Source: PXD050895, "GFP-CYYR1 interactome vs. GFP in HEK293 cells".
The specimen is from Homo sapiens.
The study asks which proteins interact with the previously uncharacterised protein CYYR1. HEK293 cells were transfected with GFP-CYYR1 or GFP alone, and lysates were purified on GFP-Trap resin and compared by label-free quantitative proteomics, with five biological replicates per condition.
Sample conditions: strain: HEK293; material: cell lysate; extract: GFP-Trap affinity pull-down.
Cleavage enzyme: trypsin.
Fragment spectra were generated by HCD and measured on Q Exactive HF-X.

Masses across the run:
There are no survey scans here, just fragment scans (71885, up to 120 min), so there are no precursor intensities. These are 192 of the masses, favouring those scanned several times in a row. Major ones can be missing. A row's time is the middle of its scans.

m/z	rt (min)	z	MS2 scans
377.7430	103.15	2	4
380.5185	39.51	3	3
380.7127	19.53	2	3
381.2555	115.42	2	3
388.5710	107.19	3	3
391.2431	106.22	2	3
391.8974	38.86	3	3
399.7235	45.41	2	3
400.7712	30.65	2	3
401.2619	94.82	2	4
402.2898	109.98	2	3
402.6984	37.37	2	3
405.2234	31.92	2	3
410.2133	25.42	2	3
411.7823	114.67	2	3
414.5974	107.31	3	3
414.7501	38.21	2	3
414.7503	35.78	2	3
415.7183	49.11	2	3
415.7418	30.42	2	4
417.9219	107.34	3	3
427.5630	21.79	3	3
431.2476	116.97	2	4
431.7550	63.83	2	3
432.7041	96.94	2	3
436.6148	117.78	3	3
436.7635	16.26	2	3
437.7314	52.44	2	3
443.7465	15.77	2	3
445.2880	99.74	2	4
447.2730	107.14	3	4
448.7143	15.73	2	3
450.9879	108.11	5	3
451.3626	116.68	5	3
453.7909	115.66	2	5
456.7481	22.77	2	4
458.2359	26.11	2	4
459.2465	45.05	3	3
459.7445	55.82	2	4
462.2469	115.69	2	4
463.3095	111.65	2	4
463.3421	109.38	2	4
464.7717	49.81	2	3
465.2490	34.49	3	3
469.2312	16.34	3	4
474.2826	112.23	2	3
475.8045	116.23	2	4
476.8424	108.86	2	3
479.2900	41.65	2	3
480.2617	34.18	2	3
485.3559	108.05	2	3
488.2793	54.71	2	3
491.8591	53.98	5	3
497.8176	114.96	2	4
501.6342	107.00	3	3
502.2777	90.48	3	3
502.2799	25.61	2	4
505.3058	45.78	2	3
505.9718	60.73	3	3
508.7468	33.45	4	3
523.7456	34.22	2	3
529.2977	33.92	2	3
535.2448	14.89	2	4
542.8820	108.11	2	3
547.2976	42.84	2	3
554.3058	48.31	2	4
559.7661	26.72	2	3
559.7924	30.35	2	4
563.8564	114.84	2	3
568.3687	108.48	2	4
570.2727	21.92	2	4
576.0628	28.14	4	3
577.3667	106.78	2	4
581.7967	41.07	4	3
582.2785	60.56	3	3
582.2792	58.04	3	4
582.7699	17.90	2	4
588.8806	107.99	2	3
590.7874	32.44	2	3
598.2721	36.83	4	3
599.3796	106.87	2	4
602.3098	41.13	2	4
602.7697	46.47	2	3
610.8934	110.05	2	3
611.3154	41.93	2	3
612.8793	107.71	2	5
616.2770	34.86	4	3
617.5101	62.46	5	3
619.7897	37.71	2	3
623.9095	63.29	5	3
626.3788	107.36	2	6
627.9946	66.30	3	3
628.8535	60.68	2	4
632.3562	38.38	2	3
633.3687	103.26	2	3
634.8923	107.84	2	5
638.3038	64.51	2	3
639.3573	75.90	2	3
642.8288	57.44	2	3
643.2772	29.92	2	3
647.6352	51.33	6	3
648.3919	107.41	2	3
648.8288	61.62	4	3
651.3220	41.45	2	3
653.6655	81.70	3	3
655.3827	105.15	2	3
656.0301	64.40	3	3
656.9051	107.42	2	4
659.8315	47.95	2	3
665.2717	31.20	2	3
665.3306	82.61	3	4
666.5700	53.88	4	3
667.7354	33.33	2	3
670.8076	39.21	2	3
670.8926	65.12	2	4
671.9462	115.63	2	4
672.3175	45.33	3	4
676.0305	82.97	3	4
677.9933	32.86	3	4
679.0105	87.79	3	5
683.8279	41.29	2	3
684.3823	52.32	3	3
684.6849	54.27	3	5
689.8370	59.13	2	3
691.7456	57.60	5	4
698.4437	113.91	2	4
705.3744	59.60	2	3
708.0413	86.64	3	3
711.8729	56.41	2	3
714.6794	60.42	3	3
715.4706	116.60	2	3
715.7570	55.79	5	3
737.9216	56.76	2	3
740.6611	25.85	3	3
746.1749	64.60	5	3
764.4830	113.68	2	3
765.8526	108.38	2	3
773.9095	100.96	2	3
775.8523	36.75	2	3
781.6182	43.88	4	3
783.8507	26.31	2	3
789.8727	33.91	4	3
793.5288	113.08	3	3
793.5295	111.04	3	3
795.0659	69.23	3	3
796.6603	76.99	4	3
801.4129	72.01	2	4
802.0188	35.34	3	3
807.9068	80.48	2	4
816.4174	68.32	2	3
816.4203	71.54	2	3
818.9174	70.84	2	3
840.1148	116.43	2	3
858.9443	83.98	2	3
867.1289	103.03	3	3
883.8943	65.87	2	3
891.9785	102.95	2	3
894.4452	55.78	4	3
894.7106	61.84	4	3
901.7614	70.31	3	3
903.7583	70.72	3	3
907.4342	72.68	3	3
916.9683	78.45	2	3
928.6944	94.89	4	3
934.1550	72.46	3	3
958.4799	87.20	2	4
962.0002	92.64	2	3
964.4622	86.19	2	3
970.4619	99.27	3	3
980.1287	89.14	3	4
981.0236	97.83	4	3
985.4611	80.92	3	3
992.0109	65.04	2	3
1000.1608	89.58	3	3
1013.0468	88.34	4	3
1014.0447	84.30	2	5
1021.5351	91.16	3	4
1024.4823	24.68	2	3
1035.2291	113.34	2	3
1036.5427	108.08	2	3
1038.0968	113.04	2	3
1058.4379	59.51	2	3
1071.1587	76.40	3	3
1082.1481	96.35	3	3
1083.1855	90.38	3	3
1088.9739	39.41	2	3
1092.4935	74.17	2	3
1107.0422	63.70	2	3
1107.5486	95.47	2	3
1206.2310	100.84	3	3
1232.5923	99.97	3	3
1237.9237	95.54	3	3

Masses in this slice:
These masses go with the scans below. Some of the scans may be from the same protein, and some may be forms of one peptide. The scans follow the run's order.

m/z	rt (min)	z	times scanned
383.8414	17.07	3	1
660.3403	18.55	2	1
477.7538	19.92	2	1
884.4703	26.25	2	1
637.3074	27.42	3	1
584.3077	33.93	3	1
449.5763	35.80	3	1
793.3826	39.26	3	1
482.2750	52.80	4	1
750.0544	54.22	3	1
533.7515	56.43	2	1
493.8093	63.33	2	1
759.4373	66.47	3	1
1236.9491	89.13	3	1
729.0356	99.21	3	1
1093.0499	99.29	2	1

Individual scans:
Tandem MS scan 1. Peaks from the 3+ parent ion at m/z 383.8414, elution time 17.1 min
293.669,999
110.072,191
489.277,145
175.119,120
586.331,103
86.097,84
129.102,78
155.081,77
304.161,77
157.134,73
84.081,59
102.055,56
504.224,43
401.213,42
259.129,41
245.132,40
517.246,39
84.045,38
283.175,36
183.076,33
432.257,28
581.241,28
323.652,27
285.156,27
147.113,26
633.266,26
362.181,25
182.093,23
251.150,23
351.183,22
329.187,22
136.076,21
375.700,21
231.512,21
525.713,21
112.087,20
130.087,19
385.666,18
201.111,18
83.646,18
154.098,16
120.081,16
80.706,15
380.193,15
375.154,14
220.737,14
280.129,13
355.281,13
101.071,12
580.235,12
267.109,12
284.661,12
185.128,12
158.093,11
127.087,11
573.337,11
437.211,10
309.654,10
Identified fragments: 175.119 (y1+), 304.161 (y2+), 401.213 (y3+), 201.111 (y3++), 504.224 (y4+), 633.266 (y5+), 385.666 (y6++), 251.150 (b2+), 380.193 (b3+), 517.246 (b4+), 259.129 (b4++), 323.652 (b5++), 375.154 (b6++), 158.093 (y1-NH3+), 362.181 (b3-H2O+), 84.045 (immonium E-H2O), 86.097 (immonium L/I), 102.055 (immonium E), 110.072 (immonium H), 112.087 (immonium R-NH3)
Candidate: HLEHECPER
Estimated confidence: 99%
Lower-ranked matches: none in contention

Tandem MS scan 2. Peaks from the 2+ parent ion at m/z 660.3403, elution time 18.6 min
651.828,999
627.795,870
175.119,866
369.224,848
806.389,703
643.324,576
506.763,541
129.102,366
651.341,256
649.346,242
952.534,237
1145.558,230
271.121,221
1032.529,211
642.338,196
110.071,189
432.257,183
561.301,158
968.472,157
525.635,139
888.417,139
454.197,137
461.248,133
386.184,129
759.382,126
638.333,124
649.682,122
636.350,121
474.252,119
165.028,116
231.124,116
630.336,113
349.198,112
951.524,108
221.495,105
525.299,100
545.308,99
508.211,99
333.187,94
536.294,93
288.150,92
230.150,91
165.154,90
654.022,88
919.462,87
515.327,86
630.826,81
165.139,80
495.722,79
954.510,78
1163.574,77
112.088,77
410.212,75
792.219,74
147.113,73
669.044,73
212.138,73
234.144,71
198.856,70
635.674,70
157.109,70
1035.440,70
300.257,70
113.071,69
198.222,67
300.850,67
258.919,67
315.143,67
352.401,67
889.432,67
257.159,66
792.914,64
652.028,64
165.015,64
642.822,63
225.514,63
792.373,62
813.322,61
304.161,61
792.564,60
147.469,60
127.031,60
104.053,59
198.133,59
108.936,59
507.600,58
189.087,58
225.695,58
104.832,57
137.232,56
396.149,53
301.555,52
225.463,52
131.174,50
Identified fragments: 175.119 (y1+), 304.161 (y2+), 432.257 (y3+), 561.301 (y4+), 919.462 (y7+), 1032.529 (y8+), 288.150 (b2+), 630.336 (b5+), 759.382 (b6+), 888.417 (b7+), 1145.558 (b9+), 157.109 (y1-H2O+), 271.121 (b2-NH3+), 651.341 (precursor-H2O++), 651.828 (precursor-NH3++), 104.053 (immonium M), 112.088 (immonium R-NH3)
Candidate: MRLTQEEKER
Estimated confidence: 99%
Lower-ranked matches: none in contention

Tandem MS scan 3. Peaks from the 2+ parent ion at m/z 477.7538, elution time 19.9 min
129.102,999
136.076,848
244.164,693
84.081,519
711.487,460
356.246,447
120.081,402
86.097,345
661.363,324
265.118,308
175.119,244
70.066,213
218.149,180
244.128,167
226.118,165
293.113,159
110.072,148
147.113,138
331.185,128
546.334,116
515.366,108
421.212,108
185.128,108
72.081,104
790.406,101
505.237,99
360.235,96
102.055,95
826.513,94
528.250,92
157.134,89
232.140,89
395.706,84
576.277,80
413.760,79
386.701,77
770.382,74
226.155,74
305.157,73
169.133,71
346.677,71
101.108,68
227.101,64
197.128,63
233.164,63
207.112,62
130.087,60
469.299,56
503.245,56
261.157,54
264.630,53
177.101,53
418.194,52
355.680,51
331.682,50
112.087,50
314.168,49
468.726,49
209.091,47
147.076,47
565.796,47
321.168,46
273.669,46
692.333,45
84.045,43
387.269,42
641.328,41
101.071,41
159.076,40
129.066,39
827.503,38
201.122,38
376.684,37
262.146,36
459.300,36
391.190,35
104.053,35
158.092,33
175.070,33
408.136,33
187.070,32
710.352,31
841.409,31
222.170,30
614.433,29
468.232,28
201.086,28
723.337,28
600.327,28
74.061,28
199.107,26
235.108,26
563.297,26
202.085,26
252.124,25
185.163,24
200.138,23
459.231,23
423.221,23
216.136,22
Identified fragments: 175.119 (y1+), 262.146 (y2+), 391.190 (y3+), 528.250 (y4+), 264.630 (y4++), 641.328 (y5+), 321.168 (y5++), 770.382 (y6+), 841.409 (y7+), 421.212 (y7++), 185.128 (b2+), 314.168 (b3+), 158.092 (y1-NH3+), 376.684 (y6-H2O++), 157.134 (a2+), 84.045 (immonium E-H2O), 86.097 (immonium L/I), 102.055 (immonium E), 110.072 (immonium H), 112.087 (immonium R-NH3)
Candidate: IAEIHESR
Estimated confidence: 90%
Lower-ranked matches: none in contention
Probably mixed in: KDPVKIVR, charge 2, m/z 477.81; its peaks: 244.128 (b2+), 387.269 (y3+), 515.366 (y4+), 614.433 (y5+), 711.487 (y6+), 826.513 (y7+)

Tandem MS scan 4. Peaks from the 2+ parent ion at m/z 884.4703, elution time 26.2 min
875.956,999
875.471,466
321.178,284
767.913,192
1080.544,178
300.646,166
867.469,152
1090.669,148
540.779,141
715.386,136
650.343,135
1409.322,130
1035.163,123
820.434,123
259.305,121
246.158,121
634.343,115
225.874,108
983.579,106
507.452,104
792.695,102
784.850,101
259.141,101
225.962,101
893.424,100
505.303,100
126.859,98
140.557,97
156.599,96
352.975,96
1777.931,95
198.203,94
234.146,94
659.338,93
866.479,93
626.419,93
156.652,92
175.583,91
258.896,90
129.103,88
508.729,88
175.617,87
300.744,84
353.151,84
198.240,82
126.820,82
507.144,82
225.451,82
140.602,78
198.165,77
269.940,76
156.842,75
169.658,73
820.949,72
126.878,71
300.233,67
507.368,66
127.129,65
Identified fragments: 234.146 (y2+), 321.178 (y3+), 505.303 (y5+), 634.343 (y6+), 820.434 (y14++), 650.343 (b5+), 893.424 (b7+), 767.913 (b13++), 129.103 (y1-H2O+), 659.338 (b11-NH3++), 715.386 (b12-H2O++), 875.471 (precursor-H2O++), 875.956 (precursor-NH3++)
Candidate: QHRLDQDKIEALSSK
Estimated confidence: 99%
Lower-ranked matches: none in contention

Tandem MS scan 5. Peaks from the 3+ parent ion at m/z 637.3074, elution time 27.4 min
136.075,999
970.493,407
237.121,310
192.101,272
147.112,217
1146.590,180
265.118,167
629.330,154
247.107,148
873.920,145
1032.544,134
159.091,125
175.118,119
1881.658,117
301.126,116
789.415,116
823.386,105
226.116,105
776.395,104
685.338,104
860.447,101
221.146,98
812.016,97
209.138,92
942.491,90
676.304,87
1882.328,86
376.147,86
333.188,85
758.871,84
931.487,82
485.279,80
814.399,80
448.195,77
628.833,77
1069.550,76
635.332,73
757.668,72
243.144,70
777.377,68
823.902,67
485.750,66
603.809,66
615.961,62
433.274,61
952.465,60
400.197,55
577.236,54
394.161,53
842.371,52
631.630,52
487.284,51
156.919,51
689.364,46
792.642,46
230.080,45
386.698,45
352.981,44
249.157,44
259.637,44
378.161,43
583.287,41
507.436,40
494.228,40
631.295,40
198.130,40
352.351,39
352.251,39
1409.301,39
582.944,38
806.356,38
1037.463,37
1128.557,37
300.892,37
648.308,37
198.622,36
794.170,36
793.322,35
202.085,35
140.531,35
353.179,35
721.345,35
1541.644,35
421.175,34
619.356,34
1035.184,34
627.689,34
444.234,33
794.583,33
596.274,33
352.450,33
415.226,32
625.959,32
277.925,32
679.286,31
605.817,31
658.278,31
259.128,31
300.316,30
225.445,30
Identified fragments: 147.112 (y1+), 433.274 (y4+), 635.332 (y6+), 386.698 (y7++), 970.493 (y9+), 485.750 (y9++), 1069.550 (y10+), 603.809 (y11++), 685.338 (y12++), 758.871 (y13++), 823.386 (y14++), 873.920 (y15++), 265.118 (b2+), 394.161 (b3+), 421.175 (b6++), 1037.463 (b8+), 952.465 (y9-H2O+), 814.399 (y14-H2O++), 247.107 (b2-H2O+), 376.147 (b3-H2O+), 237.121 (a2+), 631.295 (precursor-H2O+++), 631.630 (precursor-NH3+++), 301.126 (internal-YH), 378.161 (internal-TEF), 400.197 (internal-YHV), 448.195 (internal-FYH), 577.236 (internal-EFYH), 136.075 (immonium Y)
Candidate: YTEFYHVPTHSDASKK
Estimated confidence: 99%
Lower-ranked matches: none in contention
Probably mixed in: KNTAASLQQWK, charge 2, m/z 637.85; its peaks: 243.144 (b2+), 333.188 (y2+), 415.226 (b4+), 789.415 (y6+), 931.487 (y8+), 942.491 (b9+), 1032.544 (y9+)

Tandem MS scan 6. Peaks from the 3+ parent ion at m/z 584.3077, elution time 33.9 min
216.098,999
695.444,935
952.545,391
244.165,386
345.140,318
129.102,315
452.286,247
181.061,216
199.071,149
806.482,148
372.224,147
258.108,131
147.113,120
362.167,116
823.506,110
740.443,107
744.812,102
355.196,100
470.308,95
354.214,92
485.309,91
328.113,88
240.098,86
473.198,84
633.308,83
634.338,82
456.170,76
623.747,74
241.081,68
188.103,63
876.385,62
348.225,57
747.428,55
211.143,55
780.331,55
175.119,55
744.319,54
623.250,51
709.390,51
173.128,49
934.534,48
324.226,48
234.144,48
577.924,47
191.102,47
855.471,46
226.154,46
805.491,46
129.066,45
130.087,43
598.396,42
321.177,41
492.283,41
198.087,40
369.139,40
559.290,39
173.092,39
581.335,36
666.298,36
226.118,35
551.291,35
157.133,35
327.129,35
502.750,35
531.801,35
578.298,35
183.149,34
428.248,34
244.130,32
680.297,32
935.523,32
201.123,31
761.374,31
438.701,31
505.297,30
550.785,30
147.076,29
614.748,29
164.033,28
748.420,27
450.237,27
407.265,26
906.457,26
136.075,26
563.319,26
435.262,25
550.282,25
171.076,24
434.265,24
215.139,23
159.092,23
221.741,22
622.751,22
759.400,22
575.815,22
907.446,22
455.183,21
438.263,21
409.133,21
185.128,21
Against scan 4, this peptide measures about 17.02 Da lighter. The peaks in common include that scan's y2+, y3+, y5+ and y6+. Moved by the same mass, divided by the ion's charge: scan 4's b5+ to 633.308, b7+ to 876.385, b13++ to 759.400.
Identified fragments: 147.113 (y1+), 234.144 (y2+), 321.177 (y3+), 434.265 (y4+), 505.297 (y5+), 634.338 (y6+), 747.428 (y7+), 438.263 (y8++), 633.308 (b5+), 761.374 (b6+), 876.385 (b7+), 438.701 (b7++), 502.750 (b8++), 559.290 (b9++), 759.400 (b13++), 129.102 (y1-H2O+), 130.087 (y1-NH3+), 551.291 (y10-NH3++), 550.282 (b9-H2O++), 550.785 (b9-NH3++), 578.298 (precursor-H2O+++)
Candidate: (-17.03)-QHRLDQDKIEALSSK
Estimated confidence: 90%
Lower-ranked matches: none in contention

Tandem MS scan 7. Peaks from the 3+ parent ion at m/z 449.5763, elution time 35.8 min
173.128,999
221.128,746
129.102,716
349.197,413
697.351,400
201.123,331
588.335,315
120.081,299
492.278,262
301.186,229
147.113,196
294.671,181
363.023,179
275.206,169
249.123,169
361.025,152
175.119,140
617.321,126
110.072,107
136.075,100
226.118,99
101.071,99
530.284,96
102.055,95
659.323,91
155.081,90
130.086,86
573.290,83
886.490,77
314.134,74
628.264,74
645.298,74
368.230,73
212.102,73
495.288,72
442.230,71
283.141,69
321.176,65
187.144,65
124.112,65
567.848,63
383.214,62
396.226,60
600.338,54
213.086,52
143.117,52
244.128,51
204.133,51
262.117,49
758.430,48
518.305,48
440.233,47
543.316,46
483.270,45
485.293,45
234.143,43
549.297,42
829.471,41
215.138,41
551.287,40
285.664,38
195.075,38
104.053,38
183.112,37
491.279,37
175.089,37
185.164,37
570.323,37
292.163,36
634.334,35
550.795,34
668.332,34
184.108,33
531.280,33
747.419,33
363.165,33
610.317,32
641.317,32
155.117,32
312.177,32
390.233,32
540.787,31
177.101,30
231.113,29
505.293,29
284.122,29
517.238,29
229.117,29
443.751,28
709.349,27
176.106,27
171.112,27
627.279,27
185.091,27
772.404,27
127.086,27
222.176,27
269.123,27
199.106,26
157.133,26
Against scan 4, the neutral mass is about 421.22 Da lighter. Recurring here: scan 4's y2+, y3+, y5+ and y6+. Moved by the same mass: that scan's b5+ to 229.117 (b2+ here).
Identified fragments: 147.113 (y1+), 234.143 (y2+), 321.176 (y3+), 505.293 (y5+), 634.334 (y6+), 747.419 (y7+), 617.321 (y11++), 229.117 (b2+), 129.102 (y1-H2O+), 130.086 (y1-NH3+), 550.795 (y10-H2O++), 551.287 (y10-NH3++), 201.123 (a2+), 101.071 (immonium Q), 102.055 (immonium E)
Candidate: LDQDKIEALSSK
Estimated confidence: 90%
Lower-ranked matches: none in contention

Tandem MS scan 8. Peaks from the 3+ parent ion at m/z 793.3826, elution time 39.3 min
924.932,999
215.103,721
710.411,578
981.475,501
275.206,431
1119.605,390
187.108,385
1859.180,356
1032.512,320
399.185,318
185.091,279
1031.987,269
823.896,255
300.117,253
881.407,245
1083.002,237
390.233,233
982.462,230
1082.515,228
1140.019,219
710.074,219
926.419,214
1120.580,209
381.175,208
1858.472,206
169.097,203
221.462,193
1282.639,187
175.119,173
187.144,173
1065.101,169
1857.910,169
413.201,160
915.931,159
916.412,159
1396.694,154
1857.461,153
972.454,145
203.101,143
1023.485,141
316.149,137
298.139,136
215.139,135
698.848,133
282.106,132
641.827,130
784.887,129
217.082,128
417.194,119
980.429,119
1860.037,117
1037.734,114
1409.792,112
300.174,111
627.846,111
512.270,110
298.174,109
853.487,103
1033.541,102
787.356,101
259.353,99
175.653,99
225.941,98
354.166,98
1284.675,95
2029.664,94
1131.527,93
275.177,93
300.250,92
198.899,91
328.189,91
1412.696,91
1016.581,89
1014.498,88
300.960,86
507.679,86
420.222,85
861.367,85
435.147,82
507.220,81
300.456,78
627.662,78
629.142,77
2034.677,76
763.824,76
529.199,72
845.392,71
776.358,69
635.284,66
Identified fragments: 275.206 (y2+), 390.233 (y3+), 1119.605 (y10+), 1282.639 (y11+), 641.827 (y11++), 1396.694 (y12+), 698.848 (y12++), 823.896 (y14++), 881.407 (y15++), 924.932 (y16++), 981.475 (y17++), 1031.987 (y18++), 1082.515 (y19++), 1140.019 (y20++), 215.103 (b2+), 316.149 (b3+), 417.194 (b4+), 915.931 (y16-H2O++), 916.412 (y16-NH3++), 972.454 (y17-H2O++), 1023.485 (y18-NH3++), 1131.527 (y20-NH3++), 298.139 (b3-H2O+), 399.185 (b4-H2O+), 512.270 (b5-H2O+), 187.108 (a2+), 185.091 (internal-TT-H2O), 187.144 (internal-TL-CO), 203.101 (internal-TT), 215.139 (internal-TL), 217.082 (internal-DT)
Candidate: VDTTLSDSYNYSGTENLKDKK
Estimated confidence: 99%
Lower-ranked matches: none in contention

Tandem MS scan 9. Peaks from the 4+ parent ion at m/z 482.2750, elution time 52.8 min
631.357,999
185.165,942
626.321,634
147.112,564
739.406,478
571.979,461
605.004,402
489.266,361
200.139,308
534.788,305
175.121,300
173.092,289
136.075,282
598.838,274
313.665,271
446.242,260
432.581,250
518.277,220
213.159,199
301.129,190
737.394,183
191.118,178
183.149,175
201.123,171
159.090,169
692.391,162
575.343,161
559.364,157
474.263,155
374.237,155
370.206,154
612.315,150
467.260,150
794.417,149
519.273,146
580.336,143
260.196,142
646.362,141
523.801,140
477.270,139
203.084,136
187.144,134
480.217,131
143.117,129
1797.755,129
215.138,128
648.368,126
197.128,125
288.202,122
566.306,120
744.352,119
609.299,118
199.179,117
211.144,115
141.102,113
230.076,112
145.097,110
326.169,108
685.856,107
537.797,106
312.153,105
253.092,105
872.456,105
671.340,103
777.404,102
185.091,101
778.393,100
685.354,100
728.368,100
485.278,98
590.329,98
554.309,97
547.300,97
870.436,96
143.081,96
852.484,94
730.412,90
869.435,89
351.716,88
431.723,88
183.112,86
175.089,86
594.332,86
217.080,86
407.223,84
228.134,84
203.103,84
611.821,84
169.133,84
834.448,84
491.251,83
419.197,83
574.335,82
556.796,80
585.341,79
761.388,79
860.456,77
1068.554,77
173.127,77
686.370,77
Identified fragments: 147.112 (y1+), 260.196 (y2+), 374.237 (y3+), 489.266 (y4+), 626.321 (y5+), 313.665 (y5++), 739.406 (y6+), 370.206 (y6++), 852.484 (y7+), 477.270 (y8++), 1068.554 (y9+), 534.788 (y9++), 598.838 (y10++), 648.368 (y11++), 432.581 (y11+++), 571.979 (y14+++), 605.004 (y15+++), 213.159 (b2+), 631.357 (b5+), 730.412 (b6+), 537.797 (b9++), 594.332 (b10++), 609.299 (y5-NH3+), 590.329 (y10-NH3++), 585.341 (b10-H2O++), 185.165 (a2+), 187.144 (internal-TI-CO), 197.128 (internal-TI-H2O), 200.139 (internal-NL-CO), 215.138 (internal-TI), 217.080 (internal-DT), 228.134 (internal-NL), 230.076 (internal-DN), 253.092 (internal-HD), 480.217 (internal-LHDN)
Candidate: LVFRDVKDTILHDNLK
Estimated confidence: 99%
Lower-ranked matches: none in contention

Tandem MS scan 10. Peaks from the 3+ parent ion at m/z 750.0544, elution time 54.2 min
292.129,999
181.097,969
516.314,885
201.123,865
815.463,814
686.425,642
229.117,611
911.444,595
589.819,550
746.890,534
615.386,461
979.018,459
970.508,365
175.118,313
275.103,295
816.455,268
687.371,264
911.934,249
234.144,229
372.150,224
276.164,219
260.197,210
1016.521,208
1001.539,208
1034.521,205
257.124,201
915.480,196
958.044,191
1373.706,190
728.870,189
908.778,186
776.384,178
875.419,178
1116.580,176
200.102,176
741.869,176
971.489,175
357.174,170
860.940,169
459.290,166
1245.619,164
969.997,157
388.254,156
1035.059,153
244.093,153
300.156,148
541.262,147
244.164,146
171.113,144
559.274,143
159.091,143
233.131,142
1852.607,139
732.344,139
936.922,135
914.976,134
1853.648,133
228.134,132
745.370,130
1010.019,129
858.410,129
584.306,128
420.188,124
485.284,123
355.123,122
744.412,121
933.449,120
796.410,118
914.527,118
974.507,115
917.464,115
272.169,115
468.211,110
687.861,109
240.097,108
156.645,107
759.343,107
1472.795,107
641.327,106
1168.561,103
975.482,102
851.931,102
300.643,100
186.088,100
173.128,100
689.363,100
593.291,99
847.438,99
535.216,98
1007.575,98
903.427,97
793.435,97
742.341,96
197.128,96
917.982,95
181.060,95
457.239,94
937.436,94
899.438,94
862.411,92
Identified fragments: 260.197 (y2+), 388.254 (y3+), 459.290 (y4+), 516.314 (y5+), 615.386 (y6+), 686.425 (y7+), 815.463 (y8+), 914.527 (y9+), 1116.580 (y11+), 1245.619 (y12+), 1373.706 (y13+), 687.371 (y13++), 1472.795 (y14+), 793.435 (y15++), 914.976 (y17++), 979.018 (y18++), 292.129 (b2+), 420.188 (b3+), 535.216 (b4+), 875.419 (b7+), 969.997 (y18-H2O++), 970.508 (y18-NH3++), 1034.521 (y19-NH3++), 275.103 (b2-NH3+), 759.343 (b6-NH3+), 858.410 (b7-NH3+), 228.134 (internal-AVG), 257.124 (internal-GAQ), 300.156 (internal-VEA), 357.174 (internal-DQI), 372.150 (internal-QQD), 915.480 (y17++ isotope)
Candidate: YQQDQIVKEDSVEAVGAQLK
Estimated confidence: 99%
Lower-ranked matches: none in contention

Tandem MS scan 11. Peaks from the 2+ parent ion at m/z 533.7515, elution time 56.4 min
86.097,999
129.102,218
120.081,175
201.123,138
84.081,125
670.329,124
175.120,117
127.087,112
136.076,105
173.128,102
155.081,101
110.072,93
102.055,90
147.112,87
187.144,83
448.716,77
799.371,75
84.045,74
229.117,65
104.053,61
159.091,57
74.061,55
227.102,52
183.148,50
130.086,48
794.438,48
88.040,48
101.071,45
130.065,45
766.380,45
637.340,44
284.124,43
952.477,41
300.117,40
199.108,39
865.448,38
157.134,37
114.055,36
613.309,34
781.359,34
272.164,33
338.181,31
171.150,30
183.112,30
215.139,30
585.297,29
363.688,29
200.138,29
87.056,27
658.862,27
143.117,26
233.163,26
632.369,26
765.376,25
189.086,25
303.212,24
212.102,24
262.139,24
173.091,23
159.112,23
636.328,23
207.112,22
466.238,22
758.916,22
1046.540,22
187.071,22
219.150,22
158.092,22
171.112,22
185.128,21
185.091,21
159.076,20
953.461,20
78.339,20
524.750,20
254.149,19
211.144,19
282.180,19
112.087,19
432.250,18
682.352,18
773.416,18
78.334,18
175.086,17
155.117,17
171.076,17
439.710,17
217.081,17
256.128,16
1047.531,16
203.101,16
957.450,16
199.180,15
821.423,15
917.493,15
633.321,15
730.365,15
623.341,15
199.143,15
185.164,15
Identified fragments: 175.120 (y1+), 338.181 (y2+), 466.238 (y3+), 613.309 (y4+), 670.329 (y5+), 799.371 (y6+), 448.716 (y7++), 114.055 (b1+), 171.076 (b2+), 158.092 (y1-NH3+), 781.359 (y6-H2O+), 439.710 (y7-H2O++), 524.750 (precursor-H2O++), 84.045 (immonium E-H2O), 101.071 (immonium Q), 102.055 (immonium E), 112.087 (immonium R-NH3), 120.081 (immonium F), 136.076 (immonium Y)
Candidate: (+42.01)-AGPEGFQYR
Estimated confidence: 99%
Lower-ranked matches: none in contention

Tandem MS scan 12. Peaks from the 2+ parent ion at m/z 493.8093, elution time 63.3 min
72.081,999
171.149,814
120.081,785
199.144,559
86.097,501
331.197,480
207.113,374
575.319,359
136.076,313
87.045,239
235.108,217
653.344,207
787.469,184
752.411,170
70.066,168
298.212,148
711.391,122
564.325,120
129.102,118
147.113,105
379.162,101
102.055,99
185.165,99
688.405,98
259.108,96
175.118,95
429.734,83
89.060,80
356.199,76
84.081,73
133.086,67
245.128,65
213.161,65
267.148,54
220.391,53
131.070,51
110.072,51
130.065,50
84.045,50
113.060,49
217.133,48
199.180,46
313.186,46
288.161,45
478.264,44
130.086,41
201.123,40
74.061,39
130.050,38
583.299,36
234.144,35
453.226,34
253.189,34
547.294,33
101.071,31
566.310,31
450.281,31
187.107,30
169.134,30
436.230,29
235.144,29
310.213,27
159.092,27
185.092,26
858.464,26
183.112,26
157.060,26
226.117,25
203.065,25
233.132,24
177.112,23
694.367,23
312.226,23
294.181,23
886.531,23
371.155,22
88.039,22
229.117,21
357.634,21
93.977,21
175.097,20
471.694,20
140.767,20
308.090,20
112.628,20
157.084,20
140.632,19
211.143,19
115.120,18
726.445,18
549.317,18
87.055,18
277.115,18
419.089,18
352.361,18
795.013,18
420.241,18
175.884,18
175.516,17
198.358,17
Identified fragments: no assignments
Candidate: not identified

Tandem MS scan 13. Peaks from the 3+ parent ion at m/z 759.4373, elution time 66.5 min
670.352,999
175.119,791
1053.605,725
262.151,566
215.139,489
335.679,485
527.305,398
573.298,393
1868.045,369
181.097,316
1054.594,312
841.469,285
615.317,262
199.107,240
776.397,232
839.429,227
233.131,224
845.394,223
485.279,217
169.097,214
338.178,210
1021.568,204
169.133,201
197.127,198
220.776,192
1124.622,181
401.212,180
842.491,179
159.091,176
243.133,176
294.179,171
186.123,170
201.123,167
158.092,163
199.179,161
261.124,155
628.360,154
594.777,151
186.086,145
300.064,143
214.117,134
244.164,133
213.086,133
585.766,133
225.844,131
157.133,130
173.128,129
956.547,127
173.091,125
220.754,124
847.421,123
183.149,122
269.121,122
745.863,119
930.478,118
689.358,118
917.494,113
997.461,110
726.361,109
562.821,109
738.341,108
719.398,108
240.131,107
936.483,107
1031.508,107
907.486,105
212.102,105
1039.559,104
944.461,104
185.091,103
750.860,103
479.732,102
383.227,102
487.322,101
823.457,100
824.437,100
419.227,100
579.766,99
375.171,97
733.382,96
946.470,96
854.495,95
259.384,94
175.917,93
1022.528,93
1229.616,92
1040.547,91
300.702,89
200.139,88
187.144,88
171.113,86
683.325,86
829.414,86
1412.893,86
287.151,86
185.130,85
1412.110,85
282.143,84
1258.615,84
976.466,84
Identified fragments: 487.322 (y4+), 244.164 (y4++), 842.491 (y8+), 956.547 (y9+), 1053.605 (y10+), 527.305 (y10++), 1124.622 (y11+), 562.821 (y11++), 214.117 (b2+), 841.469 (b8+), 1039.559 (b10+), 823.457 (b8-H2O+), 824.437 (b8-NH3+), 1021.568 (b10-H2O+), 1022.528 (b10-NH3+), 186.123 (a2+)
Candidate: NVKDGLITPTIAPNGAQVLQVK
Estimated confidence: 90%
Lower-ranked matches: none in contention

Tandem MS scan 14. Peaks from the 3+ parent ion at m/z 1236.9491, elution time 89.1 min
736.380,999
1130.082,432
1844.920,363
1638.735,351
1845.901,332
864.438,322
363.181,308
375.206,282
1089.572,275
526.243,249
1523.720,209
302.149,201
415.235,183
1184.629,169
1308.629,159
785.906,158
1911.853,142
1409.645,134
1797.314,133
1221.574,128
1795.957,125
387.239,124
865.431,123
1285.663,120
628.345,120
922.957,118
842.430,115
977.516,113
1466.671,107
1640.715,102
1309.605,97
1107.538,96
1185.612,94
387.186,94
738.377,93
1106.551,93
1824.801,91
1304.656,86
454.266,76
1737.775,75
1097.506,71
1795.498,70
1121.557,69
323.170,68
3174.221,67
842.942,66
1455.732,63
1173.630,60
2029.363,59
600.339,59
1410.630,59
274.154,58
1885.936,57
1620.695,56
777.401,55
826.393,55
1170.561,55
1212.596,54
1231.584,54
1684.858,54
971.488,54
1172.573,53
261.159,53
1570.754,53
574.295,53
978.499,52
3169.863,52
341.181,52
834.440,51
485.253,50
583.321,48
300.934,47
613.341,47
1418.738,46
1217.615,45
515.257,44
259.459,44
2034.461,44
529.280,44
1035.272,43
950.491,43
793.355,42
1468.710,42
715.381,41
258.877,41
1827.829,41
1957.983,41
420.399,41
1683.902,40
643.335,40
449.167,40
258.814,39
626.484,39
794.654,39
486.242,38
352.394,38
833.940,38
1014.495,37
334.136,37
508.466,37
Identified fragments: 363.181 (y3+), 526.243 (y4+), 736.380 (y6+), 864.438 (y7+), 977.516 (y8+), 1106.551 (y9+), 1221.574 (y10+), 1308.629 (y11+), 1409.645 (y12+), 1466.671 (y13+), 1523.720 (y14+), 1638.735 (y15+), 1911.853 (y18+), 1217.615 (y34+++), 600.339 (b6+), 1184.629 (b11+), 1285.663 (b12+), 643.335 (b12++), 785.906 (b15++), 1683.902 (b16+), 341.181 (b4-H2O+), 454.266 (b5-H2O+), 826.393 (b8-NH3+), 777.401 (b15-NH3++), 833.940 (b16-NH3++), 387.186 (internal-TGLD), 834.440 (b16-NH3++ isotope)
Candidate: GLTSIQNEKNVTGLDLLSSVDGGTSDEIQPLYMGR selected as M+1
Estimated confidence: 98%
Lower-ranked matches: none in contention

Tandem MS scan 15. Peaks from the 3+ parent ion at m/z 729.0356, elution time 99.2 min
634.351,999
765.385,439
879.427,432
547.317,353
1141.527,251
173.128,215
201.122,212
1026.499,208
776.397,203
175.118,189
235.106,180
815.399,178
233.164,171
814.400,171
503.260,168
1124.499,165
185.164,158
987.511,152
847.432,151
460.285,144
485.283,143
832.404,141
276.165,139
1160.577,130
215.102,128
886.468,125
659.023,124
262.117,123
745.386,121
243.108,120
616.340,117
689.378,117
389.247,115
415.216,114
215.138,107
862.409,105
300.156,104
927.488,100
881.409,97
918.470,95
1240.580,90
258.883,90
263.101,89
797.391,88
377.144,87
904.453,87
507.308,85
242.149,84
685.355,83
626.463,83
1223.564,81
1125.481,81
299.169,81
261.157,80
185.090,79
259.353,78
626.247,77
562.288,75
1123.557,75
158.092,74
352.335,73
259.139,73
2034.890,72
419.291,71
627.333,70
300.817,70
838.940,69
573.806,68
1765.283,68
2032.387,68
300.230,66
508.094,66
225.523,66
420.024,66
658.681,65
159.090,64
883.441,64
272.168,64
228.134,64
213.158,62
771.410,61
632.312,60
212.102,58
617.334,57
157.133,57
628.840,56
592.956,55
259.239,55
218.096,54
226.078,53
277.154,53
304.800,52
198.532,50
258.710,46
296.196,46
Identified fragments: 175.118 (y1+), 276.165 (y2+), 389.247 (y3+), 460.285 (y4+), 547.317 (y5+), 634.351 (y6+), 765.385 (y7+), 879.427 (y8+), 1026.499 (y9+), 1141.527 (y10+), 1240.580 (y11+), 261.157 (b2+), 503.260 (b4+), 616.340 (b5+), 745.386 (b6+), 832.404 (b7+), 158.092 (y1-NH3+), 259.139 (y2-NH3+), 862.409 (y8-NH3+), 1124.499 (y10-NH3+), 1223.564 (y11-NH3+), 814.400 (b7-H2O+), 815.399 (b7-NH3+), 927.488 (b8-H2O+), 233.164 (a2+), 173.128 (internal-SI-CO), 185.164 (internal-IV-CO), 201.122 (internal-SI), 213.158 (internal-IV), 215.102 (internal-VD), 215.138 (internal-LT), 235.106 (internal-DF-CO), 242.149 (internal-QL), 243.108 (internal-NQ), 262.117 (internal-FN), 263.101 (internal-DF), 377.144 (internal-DFN), 415.216 (internal-SIVD)
Candidate: IFNQLESIVDFNMSSALTR
Estimated confidence: 99%
Lower-ranked matches: none in contention

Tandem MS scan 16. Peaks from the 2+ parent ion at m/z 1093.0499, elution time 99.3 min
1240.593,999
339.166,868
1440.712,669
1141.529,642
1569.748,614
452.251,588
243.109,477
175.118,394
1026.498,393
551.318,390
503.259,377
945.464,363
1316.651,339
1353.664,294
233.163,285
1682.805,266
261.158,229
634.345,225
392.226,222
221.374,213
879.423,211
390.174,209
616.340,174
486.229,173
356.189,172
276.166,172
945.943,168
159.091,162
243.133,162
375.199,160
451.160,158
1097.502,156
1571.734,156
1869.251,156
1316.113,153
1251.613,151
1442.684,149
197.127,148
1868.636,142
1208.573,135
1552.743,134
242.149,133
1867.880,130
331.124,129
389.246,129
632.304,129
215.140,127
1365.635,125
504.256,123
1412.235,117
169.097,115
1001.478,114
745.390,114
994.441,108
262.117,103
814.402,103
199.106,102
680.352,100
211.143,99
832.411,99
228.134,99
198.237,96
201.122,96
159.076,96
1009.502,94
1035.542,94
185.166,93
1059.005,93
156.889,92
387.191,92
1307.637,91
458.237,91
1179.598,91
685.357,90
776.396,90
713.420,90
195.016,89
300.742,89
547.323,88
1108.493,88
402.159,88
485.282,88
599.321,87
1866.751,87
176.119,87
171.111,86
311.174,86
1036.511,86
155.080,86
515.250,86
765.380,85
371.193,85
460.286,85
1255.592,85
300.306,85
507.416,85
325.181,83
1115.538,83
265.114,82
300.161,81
The same neutral mass as scan 15, in a different charge state and at about the same time. The peaks in common include scan 15's y4+, y5+, y6+, y7+, y8+, y9+, y10+ and y11+.
Identified fragments: 175.118 (y1+), 276.166 (y2+), 389.246 (y3+), 460.286 (y4+), 547.323 (y5+), 634.345 (y6+), 765.380 (y7+), 879.423 (y8+), 1026.498 (y9+), 1141.529 (y10+), 1240.593 (y11+), 1353.664 (y12+), 1440.712 (y13+), 1569.748 (y14+), 1682.805 (y15+), 1036.511 (y18++), 261.158 (b2+), 375.199 (b3+), 503.259 (b4+), 616.340 (b5+), 745.390 (b6+), 832.411 (b7+), 1552.743 (y14-NH3+), 486.229 (b4-NH3+), 599.321 (b5-NH3+), 814.402 (b7-H2O+), 233.163 (a2+), 356.189 (internal-NQL), 371.193 (internal-QLE), 390.174 (internal-FNQ)
Candidate: IFNQLESIVDFNMSSALTR
Estimated confidence: 99%
Lower-ranked matches: none in contention

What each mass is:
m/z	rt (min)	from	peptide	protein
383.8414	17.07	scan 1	HLEHECPER	TRAF2
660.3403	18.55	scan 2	MRLTQEEKER	PEG10
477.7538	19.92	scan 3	IAEIHESR	PIK3R2
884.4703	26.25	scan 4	QHRLDQDKIEALSSK	TRAF2
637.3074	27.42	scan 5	YTEFYHVPTHSDASKK	PDLIM5
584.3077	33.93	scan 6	(-17.03)-QHRLDQDKIEALSSK	TRAF2
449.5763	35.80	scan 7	LDQDKIEALSSK	TRAF2
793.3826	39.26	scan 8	VDTTLSDSYNYSGTENLKDKK	ZFYVE16
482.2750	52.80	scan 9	LVFRDVKDTILHDNLK	GNA13
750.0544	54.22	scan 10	YQQDQIVKEDSVEAVGAQLK	PIK3R2
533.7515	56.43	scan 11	(+42.01)-AGPEGFQYR	PIK3R2
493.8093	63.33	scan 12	unassigned	-
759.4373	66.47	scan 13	NVKDGLITPTIAPNGAQVLQVK	PEG10
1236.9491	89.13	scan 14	GLTSIQNEKNVTGLDLLSSVDGGTSDEIQPLYMGR selected as M+1	ZFYVE16
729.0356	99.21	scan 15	IFNQLESIVDFNMSSALTR	ZFYVE16
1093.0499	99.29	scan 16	IFNQLESIVDFNMSSALTR	ZFYVE16

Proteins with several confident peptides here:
- Scans 1, 4, 6 and 7: 3 peptides of TNF receptor-associated factor 2 (TRAF2, Q12933). These scans cover residues 151-159 and 306-320 of its 501 residues.
- Scans 2 and 13: 2 peptides of Retrotransposon-derived protein PEG10 (PEG10, Q86TG7). These scans cover residues 279-288 and 565-586 of its 708 residues.
- Scans 3, 10 and 11: 3 peptides of Phosphatidylinositol 3-kinase regulatory subunit beta (PIK3R2, O00459). These scans cover residues 2-10, 428-447 and 532-539 of its 728 residues.
- Scans 8, 14, 15 and 16: 3 peptides of Zinc finger FYVE domain-containing protein 16 (ZFYVE16, Q7Z3T8). These scans cover residues 87-121 and 211-250 of its 1539 residues.